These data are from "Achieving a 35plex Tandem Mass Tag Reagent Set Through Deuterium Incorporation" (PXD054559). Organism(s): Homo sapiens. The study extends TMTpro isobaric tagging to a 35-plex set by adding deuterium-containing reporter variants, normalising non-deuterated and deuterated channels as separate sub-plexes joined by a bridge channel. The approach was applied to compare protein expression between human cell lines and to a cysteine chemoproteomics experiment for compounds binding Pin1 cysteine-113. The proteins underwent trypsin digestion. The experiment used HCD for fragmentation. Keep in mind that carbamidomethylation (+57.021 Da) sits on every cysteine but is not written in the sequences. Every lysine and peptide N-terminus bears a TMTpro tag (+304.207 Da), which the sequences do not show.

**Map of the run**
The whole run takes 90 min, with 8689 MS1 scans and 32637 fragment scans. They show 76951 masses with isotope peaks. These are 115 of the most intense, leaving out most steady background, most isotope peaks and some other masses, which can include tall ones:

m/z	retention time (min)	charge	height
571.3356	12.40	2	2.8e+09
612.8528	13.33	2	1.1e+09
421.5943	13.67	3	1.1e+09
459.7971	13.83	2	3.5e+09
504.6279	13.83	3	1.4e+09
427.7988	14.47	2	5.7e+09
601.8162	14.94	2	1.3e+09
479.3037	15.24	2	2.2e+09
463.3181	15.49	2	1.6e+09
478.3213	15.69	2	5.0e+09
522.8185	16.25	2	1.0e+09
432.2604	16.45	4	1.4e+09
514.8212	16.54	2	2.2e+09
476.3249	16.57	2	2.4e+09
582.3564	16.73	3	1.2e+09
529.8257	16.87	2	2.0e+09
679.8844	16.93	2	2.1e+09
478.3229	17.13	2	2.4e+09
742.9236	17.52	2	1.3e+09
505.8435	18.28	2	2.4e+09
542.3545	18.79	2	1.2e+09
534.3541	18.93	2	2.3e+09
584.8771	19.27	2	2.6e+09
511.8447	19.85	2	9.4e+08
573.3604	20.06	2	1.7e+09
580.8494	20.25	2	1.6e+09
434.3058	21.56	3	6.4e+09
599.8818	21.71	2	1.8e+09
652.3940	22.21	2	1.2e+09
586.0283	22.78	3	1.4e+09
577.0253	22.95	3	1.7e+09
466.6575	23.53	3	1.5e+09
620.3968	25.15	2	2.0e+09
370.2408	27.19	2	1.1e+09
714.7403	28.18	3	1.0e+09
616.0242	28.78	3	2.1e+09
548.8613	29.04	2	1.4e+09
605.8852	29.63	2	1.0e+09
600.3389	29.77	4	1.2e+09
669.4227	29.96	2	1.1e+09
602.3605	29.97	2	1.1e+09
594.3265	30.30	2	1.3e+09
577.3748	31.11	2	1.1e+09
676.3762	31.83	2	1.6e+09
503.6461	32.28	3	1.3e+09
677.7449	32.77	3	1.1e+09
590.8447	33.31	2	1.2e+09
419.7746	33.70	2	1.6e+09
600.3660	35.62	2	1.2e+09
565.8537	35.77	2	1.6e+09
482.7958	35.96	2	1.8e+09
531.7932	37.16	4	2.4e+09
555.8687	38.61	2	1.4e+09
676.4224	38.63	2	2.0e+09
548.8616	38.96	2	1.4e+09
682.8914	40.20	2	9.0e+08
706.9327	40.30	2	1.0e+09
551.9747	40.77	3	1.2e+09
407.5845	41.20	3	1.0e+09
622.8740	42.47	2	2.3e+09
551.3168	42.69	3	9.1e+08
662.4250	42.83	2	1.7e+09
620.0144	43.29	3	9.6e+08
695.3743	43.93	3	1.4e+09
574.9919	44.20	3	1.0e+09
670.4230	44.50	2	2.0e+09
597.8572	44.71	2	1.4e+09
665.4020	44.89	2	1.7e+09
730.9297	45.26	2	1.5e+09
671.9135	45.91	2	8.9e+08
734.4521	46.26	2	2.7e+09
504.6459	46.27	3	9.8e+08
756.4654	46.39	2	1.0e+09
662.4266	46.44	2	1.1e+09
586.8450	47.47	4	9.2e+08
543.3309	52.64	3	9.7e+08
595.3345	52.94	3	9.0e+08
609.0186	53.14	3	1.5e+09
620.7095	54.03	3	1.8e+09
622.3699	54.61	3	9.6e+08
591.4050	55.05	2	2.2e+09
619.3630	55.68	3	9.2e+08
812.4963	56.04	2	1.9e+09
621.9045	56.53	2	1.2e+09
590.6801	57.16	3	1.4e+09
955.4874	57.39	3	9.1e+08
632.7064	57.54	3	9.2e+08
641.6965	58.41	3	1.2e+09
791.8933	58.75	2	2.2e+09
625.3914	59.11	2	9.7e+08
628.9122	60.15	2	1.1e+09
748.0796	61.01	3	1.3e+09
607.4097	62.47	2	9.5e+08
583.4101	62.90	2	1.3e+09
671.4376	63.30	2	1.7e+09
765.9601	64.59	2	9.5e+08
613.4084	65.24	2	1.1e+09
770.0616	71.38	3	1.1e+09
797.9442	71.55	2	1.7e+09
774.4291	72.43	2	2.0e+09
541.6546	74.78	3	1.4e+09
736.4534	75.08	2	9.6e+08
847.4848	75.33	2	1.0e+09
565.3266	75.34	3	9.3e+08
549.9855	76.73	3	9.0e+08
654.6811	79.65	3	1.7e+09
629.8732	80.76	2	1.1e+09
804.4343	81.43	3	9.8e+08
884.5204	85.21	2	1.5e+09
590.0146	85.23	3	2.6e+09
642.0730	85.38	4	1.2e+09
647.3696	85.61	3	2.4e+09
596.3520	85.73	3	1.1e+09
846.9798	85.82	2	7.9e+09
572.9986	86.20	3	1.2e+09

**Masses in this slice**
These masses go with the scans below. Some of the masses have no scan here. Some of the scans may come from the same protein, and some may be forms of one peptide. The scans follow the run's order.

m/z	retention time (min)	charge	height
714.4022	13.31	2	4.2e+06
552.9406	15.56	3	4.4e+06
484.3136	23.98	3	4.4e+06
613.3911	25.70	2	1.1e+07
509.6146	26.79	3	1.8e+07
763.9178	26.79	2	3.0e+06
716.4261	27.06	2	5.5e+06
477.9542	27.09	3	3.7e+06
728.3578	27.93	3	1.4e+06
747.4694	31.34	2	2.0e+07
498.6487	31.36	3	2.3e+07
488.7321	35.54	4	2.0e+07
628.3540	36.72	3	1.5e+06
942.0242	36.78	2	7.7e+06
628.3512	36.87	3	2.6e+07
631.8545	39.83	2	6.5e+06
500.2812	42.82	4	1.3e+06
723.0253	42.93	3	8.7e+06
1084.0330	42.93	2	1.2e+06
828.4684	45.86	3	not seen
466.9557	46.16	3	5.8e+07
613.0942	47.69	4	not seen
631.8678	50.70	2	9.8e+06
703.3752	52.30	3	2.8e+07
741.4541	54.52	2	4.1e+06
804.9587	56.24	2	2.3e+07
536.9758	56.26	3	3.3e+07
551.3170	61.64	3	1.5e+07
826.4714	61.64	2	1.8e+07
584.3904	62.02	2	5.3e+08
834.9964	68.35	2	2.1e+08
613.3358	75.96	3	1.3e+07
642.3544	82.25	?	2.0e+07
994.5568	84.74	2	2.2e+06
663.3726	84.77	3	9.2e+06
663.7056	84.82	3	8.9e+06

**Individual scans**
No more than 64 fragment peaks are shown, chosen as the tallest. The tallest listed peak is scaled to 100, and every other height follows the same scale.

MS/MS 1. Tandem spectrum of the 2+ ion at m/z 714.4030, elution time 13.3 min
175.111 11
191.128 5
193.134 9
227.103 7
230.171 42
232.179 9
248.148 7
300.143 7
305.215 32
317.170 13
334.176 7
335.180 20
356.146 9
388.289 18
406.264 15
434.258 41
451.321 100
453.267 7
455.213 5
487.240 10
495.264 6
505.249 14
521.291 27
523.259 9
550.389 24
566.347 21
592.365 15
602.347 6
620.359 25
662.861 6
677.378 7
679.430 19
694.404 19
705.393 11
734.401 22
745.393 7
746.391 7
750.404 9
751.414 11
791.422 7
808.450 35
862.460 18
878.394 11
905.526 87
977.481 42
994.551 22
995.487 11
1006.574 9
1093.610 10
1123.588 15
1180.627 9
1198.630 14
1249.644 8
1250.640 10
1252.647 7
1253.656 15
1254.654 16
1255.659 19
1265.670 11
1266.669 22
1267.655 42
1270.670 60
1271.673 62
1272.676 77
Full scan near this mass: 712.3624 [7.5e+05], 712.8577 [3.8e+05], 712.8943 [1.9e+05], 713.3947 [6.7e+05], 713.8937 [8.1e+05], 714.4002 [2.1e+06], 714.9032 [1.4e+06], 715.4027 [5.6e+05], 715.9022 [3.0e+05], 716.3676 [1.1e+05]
Peak annotations: {"y1 +K": 451.321, "y2 +D": 566.347, "y3 +Q": 694.404, "y4 +N": 808.450, "y6 +SV": 994.551, "b1 +E": 434.258, "b2 +S": 521.291, "b3 +V": 620.359, "b4 +N": 734.401, "b5 +Q": 862.460, "b6 +D": 977.481, "y3-NH3": 677.378, "y4-NH3": 791.422, "b3-H2O": 602.347, "a1": 406.264, "a3": 592.365, "precursor-H2O^2": 705.393, "whole tag": 305.215}
ID: ESVNQDK (very strong, 99%)

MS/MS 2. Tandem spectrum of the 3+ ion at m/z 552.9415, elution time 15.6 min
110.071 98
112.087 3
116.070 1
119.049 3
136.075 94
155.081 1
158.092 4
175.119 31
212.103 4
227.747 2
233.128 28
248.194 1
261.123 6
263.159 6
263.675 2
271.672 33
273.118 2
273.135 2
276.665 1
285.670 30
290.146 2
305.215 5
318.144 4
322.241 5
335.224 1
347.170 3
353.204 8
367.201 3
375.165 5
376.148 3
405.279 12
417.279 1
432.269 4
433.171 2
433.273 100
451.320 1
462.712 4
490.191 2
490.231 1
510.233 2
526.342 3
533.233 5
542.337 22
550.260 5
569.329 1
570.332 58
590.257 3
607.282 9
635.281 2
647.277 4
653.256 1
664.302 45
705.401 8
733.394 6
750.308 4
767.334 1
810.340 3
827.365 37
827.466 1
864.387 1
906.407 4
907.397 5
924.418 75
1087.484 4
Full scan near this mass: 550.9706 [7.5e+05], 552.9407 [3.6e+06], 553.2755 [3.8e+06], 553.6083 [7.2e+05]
Peak annotations: {"y1 +R": 175.119, "y2 +D": 290.146, "y4 +PY": 550.260, "y5 +G": 607.282, "y6 +G": 664.302, "y7 +Y": 827.365, "y8 +P": 924.418, "y8^2": 462.712, "y9 +Y": 1087.484, "b1 +Q": 433.273, "b2 +H": 570.332, "b2^2": 285.670, "b3 +Y": 733.394, "b3^2": 367.201, "y1-NH3": 158.092, "y2-NH3": 273.118, "y4-NH3": 533.233, "y5-NH3": 590.257, "y6-NH3": 647.277, "y7-NH3": 810.340, "y8-H2O": 906.407, "y8-NH3": 907.397, "b2-H2O^2": 276.665, "a1": 405.279, "a2": 542.337, "a3": 705.401, "int. GP": 155.081, "int. GGP": 212.103, "int. YP-CO": 233.128, "int. YP": 261.123, "int. PYG": 318.144, "int. PYGG": 375.165, "int. PYD": 376.148, "int. GPYD": 433.171, "int. PYGGPY": 635.281, "imm(H)": 110.071, "imm(R-NH3)": 112.087, "imm(Y)": 136.075, "whole tag": 305.215}
ID: QHYPYGGPYDR (very strong, 99%)

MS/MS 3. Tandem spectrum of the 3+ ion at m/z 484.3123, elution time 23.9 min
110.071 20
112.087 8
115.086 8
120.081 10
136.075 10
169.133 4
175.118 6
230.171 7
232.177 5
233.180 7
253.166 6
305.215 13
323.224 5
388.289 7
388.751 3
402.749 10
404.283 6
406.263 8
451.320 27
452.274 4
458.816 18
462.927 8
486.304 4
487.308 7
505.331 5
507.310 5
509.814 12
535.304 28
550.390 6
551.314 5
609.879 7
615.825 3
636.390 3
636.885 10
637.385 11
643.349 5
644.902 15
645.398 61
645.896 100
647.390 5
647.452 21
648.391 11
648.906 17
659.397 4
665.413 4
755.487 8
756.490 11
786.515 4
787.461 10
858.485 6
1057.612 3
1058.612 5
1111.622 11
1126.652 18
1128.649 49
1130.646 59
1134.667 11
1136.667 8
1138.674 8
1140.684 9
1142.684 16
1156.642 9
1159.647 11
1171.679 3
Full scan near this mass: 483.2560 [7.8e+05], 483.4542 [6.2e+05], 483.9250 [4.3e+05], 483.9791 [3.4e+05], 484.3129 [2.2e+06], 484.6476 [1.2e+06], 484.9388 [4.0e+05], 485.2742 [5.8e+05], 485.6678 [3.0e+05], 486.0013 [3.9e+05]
Peak annotations: {"y1 +K": 451.320, "y2 +V": 550.390, "y5^2 +LRP": 458.816, "b1 +T": 406.263, "b2 +E": 535.304, "b3 +L": 648.391, "b4^2 +R": 402.749, "y4-NH3": 786.515, "b4-NH3": 787.461, "a2": 507.310, "imm(R-NH3)": 112.087, "whole tag": 305.215}
ID: TELRPVK (very strong, 99%)

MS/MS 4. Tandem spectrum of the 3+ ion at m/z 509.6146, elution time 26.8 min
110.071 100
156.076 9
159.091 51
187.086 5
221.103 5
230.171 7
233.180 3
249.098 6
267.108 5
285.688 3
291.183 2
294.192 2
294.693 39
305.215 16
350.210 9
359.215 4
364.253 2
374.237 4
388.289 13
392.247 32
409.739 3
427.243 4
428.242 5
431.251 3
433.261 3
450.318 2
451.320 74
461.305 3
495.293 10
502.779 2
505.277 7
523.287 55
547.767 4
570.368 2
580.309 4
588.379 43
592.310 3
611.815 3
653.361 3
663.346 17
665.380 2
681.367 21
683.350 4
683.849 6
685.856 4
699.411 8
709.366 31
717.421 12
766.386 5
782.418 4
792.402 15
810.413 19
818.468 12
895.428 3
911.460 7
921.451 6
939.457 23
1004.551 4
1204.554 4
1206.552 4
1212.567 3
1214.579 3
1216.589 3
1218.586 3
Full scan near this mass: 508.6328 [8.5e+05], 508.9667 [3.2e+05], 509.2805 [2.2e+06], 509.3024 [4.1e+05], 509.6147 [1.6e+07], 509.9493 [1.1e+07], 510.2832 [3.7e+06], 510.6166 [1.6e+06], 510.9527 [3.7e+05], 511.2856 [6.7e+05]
Peak annotations: {"y1 +K": 451.320, "y2 +H": 588.379, "y2^2": 294.693, "y3 +E": 717.421, "y3^2": 359.215, "y4 +T": 818.468, "y4^2": 409.739, "y5 +W": 1004.551, "y5^2": 502.779, "b1 +S": 392.247, "b2 +M": 523.287, "b3 +W": 709.366, "b4 +T": 810.413, "b5 +E": 939.457, "y2-H2O": 570.368, "y3-H2O": 699.411, "y3-H2O^2": 350.210, "b2-H2O": 505.277, "b4-H2O": 792.402, "b5-H2O": 921.451, "a1": 364.253, "a2": 495.293, "a3": 681.367, "a4": 782.418, "a5": 911.460, "int. EH-H2O": 249.098, "int. EH": 267.108, "imm(H)": 110.071, "imm(W)": 159.091, "whole tag": 305.215}
ID: SMWTEHK (very strong, 99%)

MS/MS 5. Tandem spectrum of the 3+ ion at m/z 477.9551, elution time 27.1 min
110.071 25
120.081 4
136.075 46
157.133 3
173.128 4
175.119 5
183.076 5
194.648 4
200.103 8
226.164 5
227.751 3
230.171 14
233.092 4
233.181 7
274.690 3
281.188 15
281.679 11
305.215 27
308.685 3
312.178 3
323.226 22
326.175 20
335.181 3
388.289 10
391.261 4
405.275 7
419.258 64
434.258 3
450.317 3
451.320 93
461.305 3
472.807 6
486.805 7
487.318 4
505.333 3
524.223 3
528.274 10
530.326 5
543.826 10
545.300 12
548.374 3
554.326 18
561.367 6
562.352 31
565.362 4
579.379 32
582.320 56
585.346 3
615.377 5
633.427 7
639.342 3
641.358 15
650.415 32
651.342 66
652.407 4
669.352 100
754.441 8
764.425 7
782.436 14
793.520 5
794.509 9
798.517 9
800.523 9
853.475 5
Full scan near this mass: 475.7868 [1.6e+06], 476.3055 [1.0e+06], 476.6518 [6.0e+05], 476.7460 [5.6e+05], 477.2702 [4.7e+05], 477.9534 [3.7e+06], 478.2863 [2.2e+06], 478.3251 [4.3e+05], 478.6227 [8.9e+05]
Peak annotations: {"y1 +K": 451.320, "y1^2": 226.164, "y2 +Q": 579.379, "y3 +A": 650.415, "b1 +N": 419.258, "b2 +Y": 582.320, "b3 +S": 669.352, "b4 +I": 782.436, "b5 +A": 853.475, "y2-H2O": 561.367, "y2-NH3": 562.352, "y2-NH3^2": 281.679, "b3-H2O": 651.342, "b4-H2O": 764.425, "a1": 391.261, "a2": 554.326, "a3": 641.358, "a4": 754.441, "int. AQ": 200.103, "imm(Y)": 136.075, "whole tag": 305.215}
ID: NYSIAQK (very strong, 98%)

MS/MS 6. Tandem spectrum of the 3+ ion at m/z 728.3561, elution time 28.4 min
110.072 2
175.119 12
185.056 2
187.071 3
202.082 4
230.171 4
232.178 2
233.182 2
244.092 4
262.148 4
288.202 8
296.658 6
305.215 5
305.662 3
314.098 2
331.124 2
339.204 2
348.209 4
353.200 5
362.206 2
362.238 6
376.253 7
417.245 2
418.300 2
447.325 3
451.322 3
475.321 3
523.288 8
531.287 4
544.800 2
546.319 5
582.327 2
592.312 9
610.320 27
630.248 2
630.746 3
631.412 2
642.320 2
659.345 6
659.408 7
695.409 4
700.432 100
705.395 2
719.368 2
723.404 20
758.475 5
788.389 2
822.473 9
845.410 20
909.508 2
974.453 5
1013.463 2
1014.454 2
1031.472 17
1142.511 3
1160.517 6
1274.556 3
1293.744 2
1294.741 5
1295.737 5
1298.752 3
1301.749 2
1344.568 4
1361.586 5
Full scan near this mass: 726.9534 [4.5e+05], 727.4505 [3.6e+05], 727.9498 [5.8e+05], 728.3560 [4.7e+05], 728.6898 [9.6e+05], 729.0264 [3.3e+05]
Peak annotations: {"y1 +R": 175.119, "y2 +I": 288.202, "y3 +E": 417.245, "y4 +N": 531.287, "y5 +Q": 659.345, "y6 +E": 788.389, "y7 +G": 845.410, "y8 +E": 974.453, "y9 +G": 1031.472, "y10 +E": 1160.517, "y11 +N": 1274.556, "y12 +S": 1361.586, "b1 +A": 376.253, "b2 +M[Oxidation]": 523.288, "b3 +S": 610.320, "b4 +L": 723.404, "b5 +V": 822.473, "b6 +S": 909.508, "y5-NH3": 642.320, "y9-H2O": 1013.463, "y9-NH3": 1014.454, "y10-H2O": 1142.511, "y12-NH3": 1344.568, "b3-CH4SO": 546.319, "b3-H2O": 592.312, "b4-CH4SO": 659.408, "b4-H2O": 705.395, "b5-CH4SO": 758.475, "a3": 582.327, "a4": 695.409, "int. EG": 187.071, "int. SN": 202.082, "int. NE": 244.092, "int. SNE": 331.124, "whole tag": 305.215}
ID: AM[Oxidation]SLVSNEGEGEQNEIR (very strong, 99%)

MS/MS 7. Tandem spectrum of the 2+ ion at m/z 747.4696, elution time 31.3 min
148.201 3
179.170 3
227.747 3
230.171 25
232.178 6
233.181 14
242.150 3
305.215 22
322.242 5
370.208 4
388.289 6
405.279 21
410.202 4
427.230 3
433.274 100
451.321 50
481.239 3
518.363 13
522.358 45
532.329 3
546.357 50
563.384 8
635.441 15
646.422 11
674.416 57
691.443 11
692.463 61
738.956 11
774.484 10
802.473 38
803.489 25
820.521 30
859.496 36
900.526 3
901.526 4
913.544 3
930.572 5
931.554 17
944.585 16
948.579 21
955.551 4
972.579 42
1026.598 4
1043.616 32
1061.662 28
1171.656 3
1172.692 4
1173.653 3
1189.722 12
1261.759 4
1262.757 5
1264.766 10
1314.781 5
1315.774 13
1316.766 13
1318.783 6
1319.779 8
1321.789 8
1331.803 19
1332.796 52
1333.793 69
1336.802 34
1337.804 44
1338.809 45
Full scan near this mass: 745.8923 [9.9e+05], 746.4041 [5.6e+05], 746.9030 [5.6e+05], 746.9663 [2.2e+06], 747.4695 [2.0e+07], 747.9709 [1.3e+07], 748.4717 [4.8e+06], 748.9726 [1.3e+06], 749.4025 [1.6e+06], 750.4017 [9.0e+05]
Peak annotations: {"y1 +K": 451.321, "y2 +A": 522.358, "y3 +L": 635.441, "y4 +G": 692.463, "y5 +Q": 820.521, "y6 +Q": 948.579, "y7 +L": 1061.662, "b1 +Q": 433.274, "b2 +L": 546.357, "b3 +Q": 674.416, "b4 +Q": 802.473, "b5 +G": 859.496, "b6 +L": 972.579, "b7 +A": 1043.616, "y5-NH3": 803.489, "y6-NH3": 931.554, "b6-NH3": 955.551, "b7-NH3": 1026.598, "a1": 405.279, "a2": 518.363, "a3": 646.422, "a4": 774.484, "a6": 944.585, "precursor-NH3^2": 738.956, "int. LQ": 242.150, "int. LQQ": 370.208, "int. LQQG": 427.230, "whole tag": 305.215}
ID: QLQQGLAK (very strong, 99%)

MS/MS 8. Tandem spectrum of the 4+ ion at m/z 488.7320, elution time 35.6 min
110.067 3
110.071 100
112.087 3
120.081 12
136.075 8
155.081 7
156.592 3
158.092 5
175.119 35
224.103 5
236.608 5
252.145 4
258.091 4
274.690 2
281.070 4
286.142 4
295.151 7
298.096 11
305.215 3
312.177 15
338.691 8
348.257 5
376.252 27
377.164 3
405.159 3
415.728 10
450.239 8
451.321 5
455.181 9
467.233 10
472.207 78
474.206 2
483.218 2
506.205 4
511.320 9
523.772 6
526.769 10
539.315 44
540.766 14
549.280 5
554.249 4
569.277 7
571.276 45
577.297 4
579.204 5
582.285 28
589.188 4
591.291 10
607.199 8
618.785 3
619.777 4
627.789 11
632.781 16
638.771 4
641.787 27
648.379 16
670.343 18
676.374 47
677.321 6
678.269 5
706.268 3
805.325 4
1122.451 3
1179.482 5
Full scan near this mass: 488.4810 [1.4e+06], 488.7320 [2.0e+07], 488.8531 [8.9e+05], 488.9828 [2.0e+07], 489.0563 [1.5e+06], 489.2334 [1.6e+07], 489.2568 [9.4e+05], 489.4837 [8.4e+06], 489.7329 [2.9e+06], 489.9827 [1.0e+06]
Peak annotations: -
ID: unidentified

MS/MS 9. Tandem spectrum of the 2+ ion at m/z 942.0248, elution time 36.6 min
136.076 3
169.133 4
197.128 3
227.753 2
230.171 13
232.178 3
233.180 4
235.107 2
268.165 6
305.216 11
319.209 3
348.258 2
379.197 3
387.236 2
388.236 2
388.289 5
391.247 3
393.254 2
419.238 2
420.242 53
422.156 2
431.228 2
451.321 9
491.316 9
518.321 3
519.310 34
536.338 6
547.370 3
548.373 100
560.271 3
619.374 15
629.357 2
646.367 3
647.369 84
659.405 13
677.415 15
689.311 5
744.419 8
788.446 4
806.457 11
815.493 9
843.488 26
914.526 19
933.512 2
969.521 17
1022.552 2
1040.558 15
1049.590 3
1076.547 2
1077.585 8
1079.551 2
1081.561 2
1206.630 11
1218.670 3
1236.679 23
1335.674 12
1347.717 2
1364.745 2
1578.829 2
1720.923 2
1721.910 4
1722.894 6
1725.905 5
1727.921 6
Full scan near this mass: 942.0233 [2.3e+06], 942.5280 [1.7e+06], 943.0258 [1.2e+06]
Peak annotations: {"y1 +K": 451.321, "y2 +P": 548.373, "y3 +E": 677.415, "y4 +E": 806.457, "y5 +Y": 969.521, "y6 +A": 1040.558, "y8 +PV": 1236.679, "y9 +Q": 1364.745, "b1 +D": 420.242, "b2 +V": 519.310, "b3 +Q": 647.369, "b4 +P": 744.419, "b5 +V": 843.488, "b6 +A": 914.526, "b7 +Y": 1077.585, "b8 +E": 1206.630, "b9 +E": 1335.674, "y3-H2O": 659.405, "y4-H2O": 788.446, "y6-H2O": 1022.552, "y8-H2O": 1218.670, "y9-NH3": 1347.717, "b3-H2O": 629.357, "a2": 491.316, "a3": 619.374, "a5": 815.493, "a7": 1049.590, "precursor-NH3^2": 933.512, "int. PV-CO": 169.133, "int. PV": 197.128, "int. AY": 235.107, "int. PVA": 268.165, "int. YEE": 422.156, "int. PVAY": 431.228, "int. PVAYE": 560.271, "int. PVAYEE": 689.311, "imm(Y)": 136.076, "whole tag": 305.216}
ID: DVQPVAYEEPK (very strong, 99%)

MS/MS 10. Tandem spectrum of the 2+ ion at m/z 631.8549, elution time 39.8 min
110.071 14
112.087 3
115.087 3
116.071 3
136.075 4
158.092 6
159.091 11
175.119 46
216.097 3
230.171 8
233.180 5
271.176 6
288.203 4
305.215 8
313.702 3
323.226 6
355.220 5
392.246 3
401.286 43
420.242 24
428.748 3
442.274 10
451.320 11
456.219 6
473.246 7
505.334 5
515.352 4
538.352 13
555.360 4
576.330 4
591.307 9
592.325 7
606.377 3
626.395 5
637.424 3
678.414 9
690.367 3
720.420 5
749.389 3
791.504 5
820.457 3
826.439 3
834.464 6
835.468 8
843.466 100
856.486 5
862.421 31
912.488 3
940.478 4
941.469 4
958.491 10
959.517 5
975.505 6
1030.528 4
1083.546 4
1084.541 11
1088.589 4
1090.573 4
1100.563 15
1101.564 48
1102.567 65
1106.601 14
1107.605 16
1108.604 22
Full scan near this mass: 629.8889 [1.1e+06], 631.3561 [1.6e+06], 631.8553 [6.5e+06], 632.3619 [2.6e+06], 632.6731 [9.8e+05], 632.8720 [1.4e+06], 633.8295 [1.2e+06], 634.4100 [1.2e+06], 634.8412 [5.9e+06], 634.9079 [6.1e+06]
Peak annotations: {"y1 +R": 175.119, "y2 +L": 288.203, "y3 +I": 401.286, "y9": 843.466, "b1 +N[Deamidated]": 420.242, "b4 +GGG": 591.307, "b5 +V": 690.367, "b7 +GD": 862.421, "b8 +I": 975.505, "b9 +L": 1088.589, "y1-NH3": 158.092, "y2-NH3": 271.176, "y9-NH3": 826.439, "a1": 392.246, "imm(R-NH3)": 112.087, "whole tag": 305.215}
ID: N[Deamidated]GGGVGDILR (very strong, 99%)

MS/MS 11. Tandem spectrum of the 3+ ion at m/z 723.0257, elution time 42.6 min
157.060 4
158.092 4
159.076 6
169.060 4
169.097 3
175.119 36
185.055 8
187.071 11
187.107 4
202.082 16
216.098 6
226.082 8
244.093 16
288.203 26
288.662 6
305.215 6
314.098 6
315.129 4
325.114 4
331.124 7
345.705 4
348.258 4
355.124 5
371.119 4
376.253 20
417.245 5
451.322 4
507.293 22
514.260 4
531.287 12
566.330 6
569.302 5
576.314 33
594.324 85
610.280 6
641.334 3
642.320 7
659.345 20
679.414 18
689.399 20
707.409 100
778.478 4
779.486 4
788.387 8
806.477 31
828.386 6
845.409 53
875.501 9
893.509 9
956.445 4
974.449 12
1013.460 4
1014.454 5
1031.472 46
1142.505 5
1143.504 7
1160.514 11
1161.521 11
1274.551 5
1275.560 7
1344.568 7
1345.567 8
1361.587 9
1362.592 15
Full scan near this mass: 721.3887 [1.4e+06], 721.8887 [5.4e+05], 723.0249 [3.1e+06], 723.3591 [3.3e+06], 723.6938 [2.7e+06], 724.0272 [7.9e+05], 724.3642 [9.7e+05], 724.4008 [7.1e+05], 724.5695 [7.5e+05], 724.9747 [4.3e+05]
Against scan 6, this peptide measures about 15.99 Da lighter. Recurring here: that scan's y5, y6, y7, y8, y9, y10, y11 and y12. Shifted by that mass: scan 6's b2 to 507.293, b3 to 594.324, b4 to 707.409, b5 to 806.477, b6 to 893.509.
Peak annotations: {"y1 +R": 175.119, "y2 +I": 288.203, "y3 +E": 417.245, "y4 +N": 531.287, "y5 +Q": 659.345, "y6 +E": 788.387, "y7 +G": 845.409, "y8 +E": 974.449, "y9 +G": 1031.472, "y10 +E": 1160.514, "y11 +N": 1274.551, "y12 +S": 1361.587, "b1 +A": 376.253, "b2 +M": 507.293, "b3 +S": 594.324, "b4 +L": 707.409, "b5 +V": 806.477, "b6 +S": 893.509, "y1-NH3": 158.092, "y4-NH3": 514.260, "y5-H2O": 641.334, "y5-NH3": 642.320, "y7-NH3": 828.386, "y8-H2O": 956.445, "y9-H2O": 1013.460, "y9-NH3": 1014.454, "y10-H2O": 1142.505, "y12-NH3": 1344.568, "b3-H2O": 576.314, "b4-H2O": 689.399, "b6-H2O": 875.501, "a1": 348.258, "a3": 566.330, "a4": 679.414, "a5": 778.478, "int. EG-CO": 159.076, "int. EG-H2O": 169.060, "int. VS-H2O": 169.097, "int. EG": 187.071, "int. VS": 187.107, "int. SN": 202.082, "int. NE-CO": 216.098, "int. NE-H2O": 226.082, "int. NE": 244.093, "int. GEQ": 315.129, "int. SNE": 331.124, "whole tag": 305.215, "y10 13C": 1161.521, "y11 13C": 1275.560, "y12-NH3 13C": 1345.567, "y12 13C": 1362.592}
ID: AMSLVSNEGEGEQNEIR (very strong, 99%)

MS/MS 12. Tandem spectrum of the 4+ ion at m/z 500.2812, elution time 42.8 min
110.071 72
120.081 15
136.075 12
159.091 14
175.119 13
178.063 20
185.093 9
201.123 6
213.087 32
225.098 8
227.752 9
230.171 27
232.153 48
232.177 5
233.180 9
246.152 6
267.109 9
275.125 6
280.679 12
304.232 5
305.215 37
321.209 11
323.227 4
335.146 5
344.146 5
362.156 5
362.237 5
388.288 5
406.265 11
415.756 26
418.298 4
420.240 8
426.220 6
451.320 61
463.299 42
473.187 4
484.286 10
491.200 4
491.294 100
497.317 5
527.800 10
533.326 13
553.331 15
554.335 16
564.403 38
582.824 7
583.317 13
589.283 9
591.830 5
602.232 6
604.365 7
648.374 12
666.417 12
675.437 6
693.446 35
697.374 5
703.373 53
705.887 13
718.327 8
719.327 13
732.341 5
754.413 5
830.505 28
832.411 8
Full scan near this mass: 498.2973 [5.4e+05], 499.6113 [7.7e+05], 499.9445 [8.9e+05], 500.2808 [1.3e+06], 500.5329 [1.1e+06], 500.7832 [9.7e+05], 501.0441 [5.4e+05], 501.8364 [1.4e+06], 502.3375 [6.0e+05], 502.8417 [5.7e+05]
Peak annotations: {"y1 +K": 451.320, "y2 +L": 564.403, "y3 +E": 693.446, "y4 +H": 830.505, "y4^2": 415.756, "y5^2 +H": 484.286, "y6^2 +S": 527.800, "y7^2 +Q": 591.830, "y8^2 +L": 648.374, "y9^2 +D": 705.887, "y10^2 +P": 754.413, "b1 +W": 491.294, "b3 +PD": 703.373, "y3-H2O": 675.437, "y7-H2O^2": 582.824, "y7-NH3^2": 583.317, "y9-NH3^2": 697.374, "a1": 463.299, "int. PD-CO": 185.093, "int. PD": 213.087, "int. SH": 225.098, "int. HE": 267.109, "int. HH": 275.125, "int. SHH-H2O": 344.146, "int. SHH": 362.156, "int. SHHE": 491.200, "imm(H)": 110.071, "imm(W)": 159.091, "whole tag": 305.215}
ID: WPDLQSHHELK (very strong, 99%)

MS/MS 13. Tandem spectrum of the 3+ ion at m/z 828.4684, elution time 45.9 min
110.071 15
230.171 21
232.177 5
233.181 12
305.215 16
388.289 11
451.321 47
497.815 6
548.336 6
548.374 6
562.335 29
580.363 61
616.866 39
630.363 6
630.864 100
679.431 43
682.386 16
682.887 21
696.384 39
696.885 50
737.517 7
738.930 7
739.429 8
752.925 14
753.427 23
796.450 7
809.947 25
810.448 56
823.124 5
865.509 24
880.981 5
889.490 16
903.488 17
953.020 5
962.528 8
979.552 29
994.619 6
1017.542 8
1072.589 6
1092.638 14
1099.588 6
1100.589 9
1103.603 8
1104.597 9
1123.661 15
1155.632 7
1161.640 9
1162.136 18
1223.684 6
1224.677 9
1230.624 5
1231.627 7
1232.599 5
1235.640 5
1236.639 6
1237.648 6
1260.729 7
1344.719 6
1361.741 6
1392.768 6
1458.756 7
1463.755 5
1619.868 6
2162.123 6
Peak annotations: {"y1 +K": 451.321, "y2 +E": 580.363, "y3 +V": 679.431, "y4 +W": 865.509, "y5 +N": 979.552, "y6 +I": 1092.638, "y7 +M": 1223.684, "b1 +K": 737.517, "b3 +EQ": 994.619, "b3^2": 497.815, "b4 +E": 1123.661, "b4^2": 562.335, "b5 +H": 1260.729, "b5^2": 630.864, "b6^2 +M": 696.384, "b7^2 +I": 752.925, "b8^2 +N": 809.947, "y5-NH3": 962.528, "imm(H)": 110.071, "whole tag": 305.215, "b6^2 13C": 696.885, "b7^2 13C": 753.427, "y7 13C": 1224.677}
ID: KEQEHMINWVEK (very strong, 99%)

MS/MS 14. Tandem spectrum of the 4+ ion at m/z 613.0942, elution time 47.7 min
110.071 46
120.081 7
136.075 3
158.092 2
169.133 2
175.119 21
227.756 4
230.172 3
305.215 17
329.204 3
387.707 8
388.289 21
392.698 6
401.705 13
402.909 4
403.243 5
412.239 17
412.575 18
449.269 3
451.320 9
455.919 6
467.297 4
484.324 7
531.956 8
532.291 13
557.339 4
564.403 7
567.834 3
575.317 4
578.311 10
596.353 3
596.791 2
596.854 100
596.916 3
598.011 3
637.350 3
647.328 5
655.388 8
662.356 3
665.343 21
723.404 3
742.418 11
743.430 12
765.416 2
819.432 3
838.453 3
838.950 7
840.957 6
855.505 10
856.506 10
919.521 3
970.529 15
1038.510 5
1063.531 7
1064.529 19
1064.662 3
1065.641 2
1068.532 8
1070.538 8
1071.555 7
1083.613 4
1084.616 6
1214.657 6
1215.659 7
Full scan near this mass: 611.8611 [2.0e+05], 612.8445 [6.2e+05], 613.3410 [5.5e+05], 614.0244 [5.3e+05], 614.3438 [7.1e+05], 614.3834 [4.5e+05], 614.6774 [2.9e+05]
Peak annotations: {"y1 +R": 175.119, "y4 +PVL": 484.324, "y6 +GN": 655.388, "y7 +S": 742.418, "y8 +L": 855.505, "y9 +D": 970.529, "y10 +I": 1083.613, "y11 +M": 1214.657, "b2 +GS": 449.269, "b3 +E": 578.311, "b4 +S": 665.343, "b5^2 +H": 401.705, "b6^3 +K": 412.239, "b7^3 +M": 455.919, "b9^3 +ID": 531.956, "y1-NH3": 158.092, "y4-NH3": 467.297, "b4-H2O": 647.328, "b5-H2O^2": 392.698, "a4": 637.350, "imm(H)": 110.071, "whole tag": 305.215, "b6^3 13C": 412.575, "b9^3 13C": 532.291, "y8 13C": 856.506, "y10 13C": 1084.616, "y11 13C": 1215.659}
ID: GSESHKMIDLSGNPVLR as its M+1 isotope (very strong, 99%)

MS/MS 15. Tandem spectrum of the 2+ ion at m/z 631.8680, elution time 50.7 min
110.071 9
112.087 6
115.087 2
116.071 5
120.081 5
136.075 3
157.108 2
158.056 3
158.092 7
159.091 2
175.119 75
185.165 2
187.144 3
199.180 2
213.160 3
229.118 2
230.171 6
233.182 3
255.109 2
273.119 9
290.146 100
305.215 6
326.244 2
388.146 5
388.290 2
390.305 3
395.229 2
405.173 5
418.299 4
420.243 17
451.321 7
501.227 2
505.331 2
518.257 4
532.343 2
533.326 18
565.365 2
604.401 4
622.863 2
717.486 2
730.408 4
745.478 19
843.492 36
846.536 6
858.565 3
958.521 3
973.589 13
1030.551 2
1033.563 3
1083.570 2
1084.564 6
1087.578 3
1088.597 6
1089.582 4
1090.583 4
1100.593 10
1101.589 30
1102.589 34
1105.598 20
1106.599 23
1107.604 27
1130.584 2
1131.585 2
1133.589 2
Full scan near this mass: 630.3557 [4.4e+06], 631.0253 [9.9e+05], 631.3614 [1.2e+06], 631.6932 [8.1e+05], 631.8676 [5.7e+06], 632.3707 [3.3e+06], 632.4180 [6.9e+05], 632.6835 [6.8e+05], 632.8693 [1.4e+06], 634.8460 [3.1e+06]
Peak annotations: {"y1 +R": 175.119, "y2 +D": 290.146, "y3 +D": 405.173, "y4 +I": 518.257, "y6 +VI": 730.408, "y7 +L": 843.492, "b1 +D": 420.243, "b2 +L": 533.326, "b4 +VI": 745.478, "b5 +I": 858.565, "b6 +D": 973.589, "y1-H2O": 157.108, "y1-NH3": 158.092, "y2-NH3": 273.119, "y3-NH3": 388.146, "y4-NH3": 501.227, "a2": 505.331, "a3": 604.401, "a4": 717.486, "precursor-H2O^2": 622.863, "int. LV-CO": 185.165, "int. LV": 213.160, "int. ID": 229.118, "int. LVI": 326.244, "imm(R-NH3)": 112.087, "whole tag": 305.215}
ID: DLVIIDDR (very strong, 99%)

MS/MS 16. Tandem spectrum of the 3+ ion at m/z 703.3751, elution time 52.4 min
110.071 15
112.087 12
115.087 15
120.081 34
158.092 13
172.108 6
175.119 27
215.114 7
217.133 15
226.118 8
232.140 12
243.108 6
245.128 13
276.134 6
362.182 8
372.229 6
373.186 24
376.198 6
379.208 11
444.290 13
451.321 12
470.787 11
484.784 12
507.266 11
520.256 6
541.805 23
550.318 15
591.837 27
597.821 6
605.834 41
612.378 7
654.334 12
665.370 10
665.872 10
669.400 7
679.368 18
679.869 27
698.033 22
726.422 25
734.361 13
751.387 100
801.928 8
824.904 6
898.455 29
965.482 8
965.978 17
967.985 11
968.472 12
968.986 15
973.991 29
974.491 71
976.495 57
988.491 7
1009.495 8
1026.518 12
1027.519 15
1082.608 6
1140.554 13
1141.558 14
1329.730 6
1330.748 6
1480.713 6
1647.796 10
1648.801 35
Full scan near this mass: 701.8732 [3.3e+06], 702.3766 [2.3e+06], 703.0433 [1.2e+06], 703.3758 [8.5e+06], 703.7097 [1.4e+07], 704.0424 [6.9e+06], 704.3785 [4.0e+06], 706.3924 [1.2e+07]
Peak annotations: {"y1 +R": 175.119, "y2 +G": 232.140, "y3 +F": 379.208, "y4 +Q": 507.266, "y5 +F": 654.334, "y6 +P": 751.387, "y6^2": 376.198, "y7 +F": 898.455, "y8 +Q": 1026.518, "y9 +N": 1140.554, "y15": 1647.796, "b5^2": 372.229, "b7^2 +PQ": 484.784, "b8 +N": 1082.608, "b8^2": 541.805, "b9^2 +Q": 605.834, "b10^2 +F": 679.368, "y1-NH3": 158.092, "y2-NH3": 215.114, "y3-NH3": 362.182, "y6-NH3": 734.361, "y8-NH3": 1009.495, "b3-NH3": 612.378, "b4-NH3": 669.400, "b5-NH3": 726.422, "int. FP-CO": 217.133, "int. PQ": 226.118, "int. QN": 243.108, "int. FP": 245.128, "int. QF": 276.134, "int. QFP": 373.186, "int. QFPF": 520.256, "imm(R-NH3)": 112.087, "imm(F)": 120.081, "b10^2 13C": 679.869, "y8 13C": 1027.519, "y9 13C": 1141.558}
ID: RPAGGPQNQFPFQFGR (very strong, 99%)

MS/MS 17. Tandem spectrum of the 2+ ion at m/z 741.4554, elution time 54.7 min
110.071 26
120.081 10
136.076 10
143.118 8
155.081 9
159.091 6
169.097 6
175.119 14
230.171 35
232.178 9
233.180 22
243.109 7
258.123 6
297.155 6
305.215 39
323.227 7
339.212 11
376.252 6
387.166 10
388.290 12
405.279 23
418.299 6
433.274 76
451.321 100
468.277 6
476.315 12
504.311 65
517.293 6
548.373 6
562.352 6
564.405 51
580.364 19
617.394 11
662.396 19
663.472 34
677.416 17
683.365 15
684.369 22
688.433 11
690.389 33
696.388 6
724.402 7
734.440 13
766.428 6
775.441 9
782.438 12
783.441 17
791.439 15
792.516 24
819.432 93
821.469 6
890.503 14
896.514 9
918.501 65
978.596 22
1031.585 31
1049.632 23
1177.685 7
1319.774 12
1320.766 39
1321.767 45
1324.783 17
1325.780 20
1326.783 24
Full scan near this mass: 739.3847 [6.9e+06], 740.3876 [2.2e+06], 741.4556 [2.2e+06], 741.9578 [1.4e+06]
Peak annotations: {"y1 +K": 451.321, "y2 +I": 564.405, "y3 +V": 663.472, "y4 +E": 792.516, "y5 +W": 978.596, "y6 +A": 1049.632, "b1 +Q": 433.274, "b2 +A": 504.311, "b3 +W": 690.389, "b4 +E": 819.432, "b5 +V": 918.501, "b6 +I": 1031.585, "a1": 405.279, "a2": 476.315, "a3": 662.396, "a4": 791.439, "a5": 890.503, "int. AW": 258.123, "int. AWE": 387.166, "imm(W)": 159.091, "whole tag": 305.215}
ID: QAWEVIK (very strong, 99%)

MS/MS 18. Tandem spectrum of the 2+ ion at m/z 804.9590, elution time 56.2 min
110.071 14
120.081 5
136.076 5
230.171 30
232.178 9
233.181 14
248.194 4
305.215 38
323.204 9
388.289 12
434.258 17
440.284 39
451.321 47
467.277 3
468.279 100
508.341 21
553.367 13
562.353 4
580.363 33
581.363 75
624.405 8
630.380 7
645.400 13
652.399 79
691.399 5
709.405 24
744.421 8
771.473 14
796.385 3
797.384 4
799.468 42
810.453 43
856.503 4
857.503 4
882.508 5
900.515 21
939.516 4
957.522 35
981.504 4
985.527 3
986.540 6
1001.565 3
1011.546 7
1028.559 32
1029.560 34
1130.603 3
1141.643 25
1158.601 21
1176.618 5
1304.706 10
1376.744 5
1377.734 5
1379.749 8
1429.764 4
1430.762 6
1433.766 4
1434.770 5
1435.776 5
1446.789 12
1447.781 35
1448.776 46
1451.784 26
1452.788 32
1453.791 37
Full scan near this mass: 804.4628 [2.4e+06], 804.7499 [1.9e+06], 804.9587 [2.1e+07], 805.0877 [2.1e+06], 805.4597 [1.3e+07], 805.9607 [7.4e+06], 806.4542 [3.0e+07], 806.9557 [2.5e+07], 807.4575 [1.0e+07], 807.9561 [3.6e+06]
Peak annotations: {"y1 +K": 451.321, "y2 +E": 580.363, "y3 +E": 709.405, "y4 +T": 810.453, "y5 +F": 957.522, "y6 +A": 1028.559, "y7 +L": 1141.643, "b1 +Y": 468.279, "b2 +L": 581.363, "b3 +A": 652.399, "b4 +F": 799.468, "b5 +T": 900.515, "b6 +E": 1029.560, "b7 +E": 1158.601, "y2-H2O": 562.353, "y3-H2O": 691.399, "y5-H2O": 939.516, "b5-H2O": 882.508, "b6-H2O": 1011.546, "a1": 440.284, "a2": 553.367, "a3": 624.405, "a4": 771.473, "a6": 1001.565, "a7": 1130.603, "imm(F)": 120.081, "imm(Y)": 136.076, "whole tag": 305.215}
ID: YLAFTEEK (very strong, 99%)

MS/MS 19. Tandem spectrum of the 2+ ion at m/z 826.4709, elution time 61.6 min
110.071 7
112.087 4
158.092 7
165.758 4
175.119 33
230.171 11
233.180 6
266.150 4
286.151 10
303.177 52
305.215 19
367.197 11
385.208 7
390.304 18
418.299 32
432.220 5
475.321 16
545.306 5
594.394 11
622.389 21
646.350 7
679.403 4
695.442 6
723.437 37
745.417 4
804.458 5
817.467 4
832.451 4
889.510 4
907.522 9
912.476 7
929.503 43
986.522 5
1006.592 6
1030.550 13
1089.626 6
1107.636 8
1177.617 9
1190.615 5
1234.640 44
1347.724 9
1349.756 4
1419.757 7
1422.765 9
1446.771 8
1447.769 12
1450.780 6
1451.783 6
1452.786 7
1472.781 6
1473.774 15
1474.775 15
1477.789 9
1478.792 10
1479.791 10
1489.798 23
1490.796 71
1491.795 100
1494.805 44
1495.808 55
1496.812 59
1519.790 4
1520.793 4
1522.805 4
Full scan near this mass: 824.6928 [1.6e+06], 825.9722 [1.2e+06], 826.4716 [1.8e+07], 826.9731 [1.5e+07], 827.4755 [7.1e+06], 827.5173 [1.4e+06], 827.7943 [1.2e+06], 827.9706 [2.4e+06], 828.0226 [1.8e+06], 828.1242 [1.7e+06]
Peak annotations: {"y1 +R": 175.119, "y2 +Q": 303.177, "y3 +E": 432.220, "y4 +I": 545.306, "y5 +T": 646.350, "y6 +V": 745.417, "y7 +S": 832.451, "y8 +P": 929.503, "y9 +T": 1030.550, "y10 +F": 1177.617, "y11 +G": 1234.640, "b1 +L": 418.299, "b2 +G": 475.321, "b3 +F": 622.389, "b4 +T": 723.437, "b6 +PS": 907.522, "b7 +V": 1006.592, "b8 +T": 1107.636, "b10 +IE": 1349.756, "y1-NH3": 158.092, "y2-NH3": 286.151, "y8-NH3": 912.476, "b6-H2O": 889.510, "b8-H2O": 1089.626, "a1": 390.304, "a3": 594.394, "a4": 695.442, "precursor-H2O^2": 817.467, "int. TPSV": 385.208, "imm(R-NH3)": 112.087, "whole tag": 305.215}
ID: LGFTPSVTIEQR (very strong, 99%)

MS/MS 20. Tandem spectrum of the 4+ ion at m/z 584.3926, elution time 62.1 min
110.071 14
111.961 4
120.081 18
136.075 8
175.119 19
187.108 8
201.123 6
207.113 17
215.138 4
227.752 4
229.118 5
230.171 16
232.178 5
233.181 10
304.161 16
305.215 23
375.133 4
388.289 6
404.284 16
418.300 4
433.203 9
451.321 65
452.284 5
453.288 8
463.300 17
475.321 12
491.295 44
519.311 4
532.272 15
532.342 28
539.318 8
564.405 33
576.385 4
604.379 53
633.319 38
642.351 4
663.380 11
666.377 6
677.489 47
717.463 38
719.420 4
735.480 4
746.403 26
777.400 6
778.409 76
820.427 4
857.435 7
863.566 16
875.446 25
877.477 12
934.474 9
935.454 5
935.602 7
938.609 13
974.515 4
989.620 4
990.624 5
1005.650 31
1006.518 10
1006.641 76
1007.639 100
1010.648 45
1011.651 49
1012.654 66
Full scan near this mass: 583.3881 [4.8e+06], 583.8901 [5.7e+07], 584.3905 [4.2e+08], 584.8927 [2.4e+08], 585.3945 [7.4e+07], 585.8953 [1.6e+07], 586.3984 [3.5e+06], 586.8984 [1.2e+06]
Peak annotations: -
ID: no peptide assigned
Some peaks fit a peptide that may have been co-isolated: VAGMDVELTVEER/3 at m/z 584.64, with y1 175.119, y2 304.161, y3 433.203, b2 475.321, y4 532.272, b3 532.342, y5 633.319, b4 663.380, y6 746.403, b5 778.409, y7 875.446, b6 877.477, y8 974.515, b7 1006.518

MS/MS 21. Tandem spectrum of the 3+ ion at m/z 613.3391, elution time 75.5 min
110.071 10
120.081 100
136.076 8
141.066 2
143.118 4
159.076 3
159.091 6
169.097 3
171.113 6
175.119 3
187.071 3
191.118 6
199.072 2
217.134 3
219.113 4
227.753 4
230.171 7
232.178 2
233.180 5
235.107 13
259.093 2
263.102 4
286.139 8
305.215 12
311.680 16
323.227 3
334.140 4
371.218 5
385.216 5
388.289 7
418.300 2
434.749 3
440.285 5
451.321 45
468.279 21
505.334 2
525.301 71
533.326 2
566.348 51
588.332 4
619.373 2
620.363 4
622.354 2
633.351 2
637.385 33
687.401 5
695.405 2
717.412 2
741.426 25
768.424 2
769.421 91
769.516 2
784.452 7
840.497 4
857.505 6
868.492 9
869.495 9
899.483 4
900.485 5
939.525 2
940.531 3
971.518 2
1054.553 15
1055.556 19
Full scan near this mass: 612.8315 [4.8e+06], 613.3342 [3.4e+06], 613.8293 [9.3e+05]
Peak annotations: {"y1 +K": 451.321, "y2 +D": 566.348, "y3 +A": 637.385, "y4 +F": 784.452, "y5 +D": 899.483, "b1 +Y": 468.279, "b2 +G": 525.301, "b3 +P": 622.354, "b4 +F": 769.421, "b5 +V": 868.492, "b6 +A": 939.525, "b7 +D": 1054.553, "y3-H2O": 619.373, "y3-NH3": 620.363, "a1": 440.285, "a4": 741.426, "a5": 840.497, "int. VA-CO": 143.118, "int. AD-CO": 159.076, "int. VA": 171.113, "int. AD": 187.071, "int. FA-CO": 191.118, "int. FA": 219.113, "int. DF-CO": 235.107, "int. DF": 263.102, "int. VAD": 286.139, "int. ADF": 334.140, "imm(F)": 120.081, "imm(Y)": 136.076, "whole tag": 305.215, "b5 13C": 869.495, "b7 13C": 1055.556}
ID: YGPFVADFADK (very strong, 99%)

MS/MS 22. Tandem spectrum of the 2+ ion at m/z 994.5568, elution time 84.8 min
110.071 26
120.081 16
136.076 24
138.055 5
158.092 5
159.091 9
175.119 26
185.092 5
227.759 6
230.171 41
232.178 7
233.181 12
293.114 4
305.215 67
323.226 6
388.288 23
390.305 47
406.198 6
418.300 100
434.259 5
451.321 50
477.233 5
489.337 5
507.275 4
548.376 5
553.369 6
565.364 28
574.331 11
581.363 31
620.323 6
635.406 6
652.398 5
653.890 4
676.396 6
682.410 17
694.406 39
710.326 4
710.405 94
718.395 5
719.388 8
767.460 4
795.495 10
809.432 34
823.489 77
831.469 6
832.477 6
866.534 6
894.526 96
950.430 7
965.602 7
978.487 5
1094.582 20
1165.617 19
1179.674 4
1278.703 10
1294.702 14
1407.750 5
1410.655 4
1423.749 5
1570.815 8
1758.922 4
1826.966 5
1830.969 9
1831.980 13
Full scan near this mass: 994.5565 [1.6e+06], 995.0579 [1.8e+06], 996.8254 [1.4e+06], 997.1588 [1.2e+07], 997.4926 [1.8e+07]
Peak annotations: {"y1 +K": 451.321, "y2 +N": 565.364, "y3 +E": 694.406, "y4 +D": 809.432, "y6 +VW": 1094.582, "y7 +A": 1165.617, "y8 +L": 1278.703, "y9 +E": 1407.750, "y10 +Y": 1570.815, "b1 +I": 418.300, "b2 +Y": 581.363, "b3 +E": 710.405, "b4 +L": 823.489, "b5 +A": 894.526, "b7 +VW": 1179.674, "b8 +D": 1294.702, "b9 +E": 1423.749, "y3-H2O": 676.396, "y5-NH3": 978.487, "a1": 390.305, "a2": 553.369, "a3": 682.410, "a4": 795.495, "a5": 866.534, "int. YE": 293.114, "int. YEL": 406.198, "int. YELA": 477.233, "imm(Y)": 136.076, "imm(W)": 159.091, "whole tag": 305.215}
ID: IYELAVWDENK (very strong, 99%)

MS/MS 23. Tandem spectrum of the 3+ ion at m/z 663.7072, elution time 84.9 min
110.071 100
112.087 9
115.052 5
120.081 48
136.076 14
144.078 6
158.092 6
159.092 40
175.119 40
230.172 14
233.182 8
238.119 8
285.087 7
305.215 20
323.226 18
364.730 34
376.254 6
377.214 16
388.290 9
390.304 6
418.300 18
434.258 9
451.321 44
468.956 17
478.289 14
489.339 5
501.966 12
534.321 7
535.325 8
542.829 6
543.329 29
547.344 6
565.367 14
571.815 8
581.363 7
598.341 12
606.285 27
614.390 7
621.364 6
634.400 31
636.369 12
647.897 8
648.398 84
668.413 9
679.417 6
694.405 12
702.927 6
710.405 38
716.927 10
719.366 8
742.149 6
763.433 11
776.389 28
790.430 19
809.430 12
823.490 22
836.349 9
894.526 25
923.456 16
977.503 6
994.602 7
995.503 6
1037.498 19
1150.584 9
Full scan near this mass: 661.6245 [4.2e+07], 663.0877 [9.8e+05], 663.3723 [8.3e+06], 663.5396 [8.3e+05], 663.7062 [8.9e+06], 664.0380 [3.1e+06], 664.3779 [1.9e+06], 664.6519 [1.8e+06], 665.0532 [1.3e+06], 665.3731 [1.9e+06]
Peak annotations: {"y1 +K": 451.321, "y2 +N": 565.367, "y3 +E": 694.405, "y4 +D": 809.430, "y5 +W": 995.503, "b1 +I": 418.300, "b2 +Y": 581.363, "b3 +E": 710.405, "b4 +L": 823.490, "b5 +A": 894.526, "y5-H2O": 977.503, "a1": 390.304, "imm(Y)": 136.076, "imm(W)": 159.092, "whole tag": 305.215}
ID: IYELAVWDENK as its M+1 isotope (very strong, 99%)

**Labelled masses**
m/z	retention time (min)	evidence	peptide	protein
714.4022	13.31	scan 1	ESVNQDK	ZNF318
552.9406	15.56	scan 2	QHYPYGGPYDR	ARID1A
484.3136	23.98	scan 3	TELRPVK	ITPR3
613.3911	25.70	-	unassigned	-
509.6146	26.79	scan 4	SMWTEHK	PRPF40A
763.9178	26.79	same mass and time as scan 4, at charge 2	SMWTEHK	PRPF40A
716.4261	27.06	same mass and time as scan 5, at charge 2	NYSIAQK	TRRAP
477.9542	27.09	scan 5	NYSIAQK	TRRAP
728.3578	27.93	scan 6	AM[Oxidation]SLVSNEGEGEQNEIR	ITPR3
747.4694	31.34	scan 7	QLQQGLAK	TRRAP
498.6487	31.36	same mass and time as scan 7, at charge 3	QLQQGLAK	TRRAP
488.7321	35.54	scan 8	unassigned	-
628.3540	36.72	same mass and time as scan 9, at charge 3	DVQPVAYEEPK	SMAD5
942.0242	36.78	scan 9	DVQPVAYEEPK	SMAD5
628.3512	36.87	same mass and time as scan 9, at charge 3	DVQPVAYEEPK	SMAD5
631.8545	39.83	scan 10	N[Deamidated]GGGVGDILR	ITPR3
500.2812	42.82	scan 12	WPDLQSHHELK	SMAD5 (or a close relative)
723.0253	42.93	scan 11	AMSLVSNEGEGEQNEIR	ITPR3
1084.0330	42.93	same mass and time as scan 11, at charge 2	AMSLVSNEGEGEQNEIR	ITPR3
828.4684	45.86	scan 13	KEQEHMINWVEK	ATP5PB
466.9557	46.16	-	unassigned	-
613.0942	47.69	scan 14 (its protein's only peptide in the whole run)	GSESHKMIDLSGNPVLR as its M+1 isotope	CDIPT (rests on one peptide)
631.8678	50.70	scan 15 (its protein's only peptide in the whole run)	DLVIIDDR	FIG4 (rests on one peptide)
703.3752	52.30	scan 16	RPAGGPQNQFPFQFGR	ARID1A
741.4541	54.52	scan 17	QAWEVIK	TRRAP
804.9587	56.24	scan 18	YLAFTEEK	ARID1A
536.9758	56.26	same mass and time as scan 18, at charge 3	YLAFTEEK	ARID1A
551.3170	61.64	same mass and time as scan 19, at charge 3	LGFTPSVTIEQR	TRRAP
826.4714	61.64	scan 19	LGFTPSVTIEQR	TRRAP
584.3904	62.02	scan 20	unassigned	-
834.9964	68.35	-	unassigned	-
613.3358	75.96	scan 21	YGPFVADFADK	ATP5PB
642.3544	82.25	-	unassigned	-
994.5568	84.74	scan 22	IYELAVWDENK	ZNF318
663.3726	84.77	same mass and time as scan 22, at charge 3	IYELAVWDENK	ZNF318
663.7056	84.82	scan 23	IYELAVWDENK as its M+1 isotope	ZNF318

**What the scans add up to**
- Scans 1, 22 and 23: 2 peptides of Zinc finger protein 318 (ZNF318, Q5VUA4). These scans cover residues 1753-1759 and 1953-1963 of its 2279 residues.
- Scans 2, 16 and 18: 3 peptides of AT-rich interactive domain-containing protein 1A (ARID1A, O14497). These scans cover residues 1027-1034, 1277-1287 and 1446-1461 of its 2285 residues.
- Scans 3, 6, 10 and 11: 3 peptides of Inositol 1,4,5-trisphosphate-gated calcium channel ITPR3 (ITPR3, Q14573). These scans cover residues 668-674, 2472-2481 and 2607-2623 of its 2671 residues.
- Scans 5, 7, 17 and 19: 4 peptides of Transformation/transcription domain-associated protein (TRRAP, Q9Y4A5). These scans cover residues 962-968, 1743-1749, 1992-2003 and 3339-3346 of its 3859 residues.
- Scans 9 and 12: 2 peptides of Mothers against decapentaplegic homolog 5 (SMAD5, Q99717). These scans cover residues 95-105 and 259-269 of its 465 residues. 1 of the peptides could also come from a close relative.
- Scans 13 and 21: 2 peptides of ATP synthase peripheral stalk subunit b, mitochondrial (ATP5PB, P24539). These scans cover residues 116-126 and 210-221 of its 256 residues.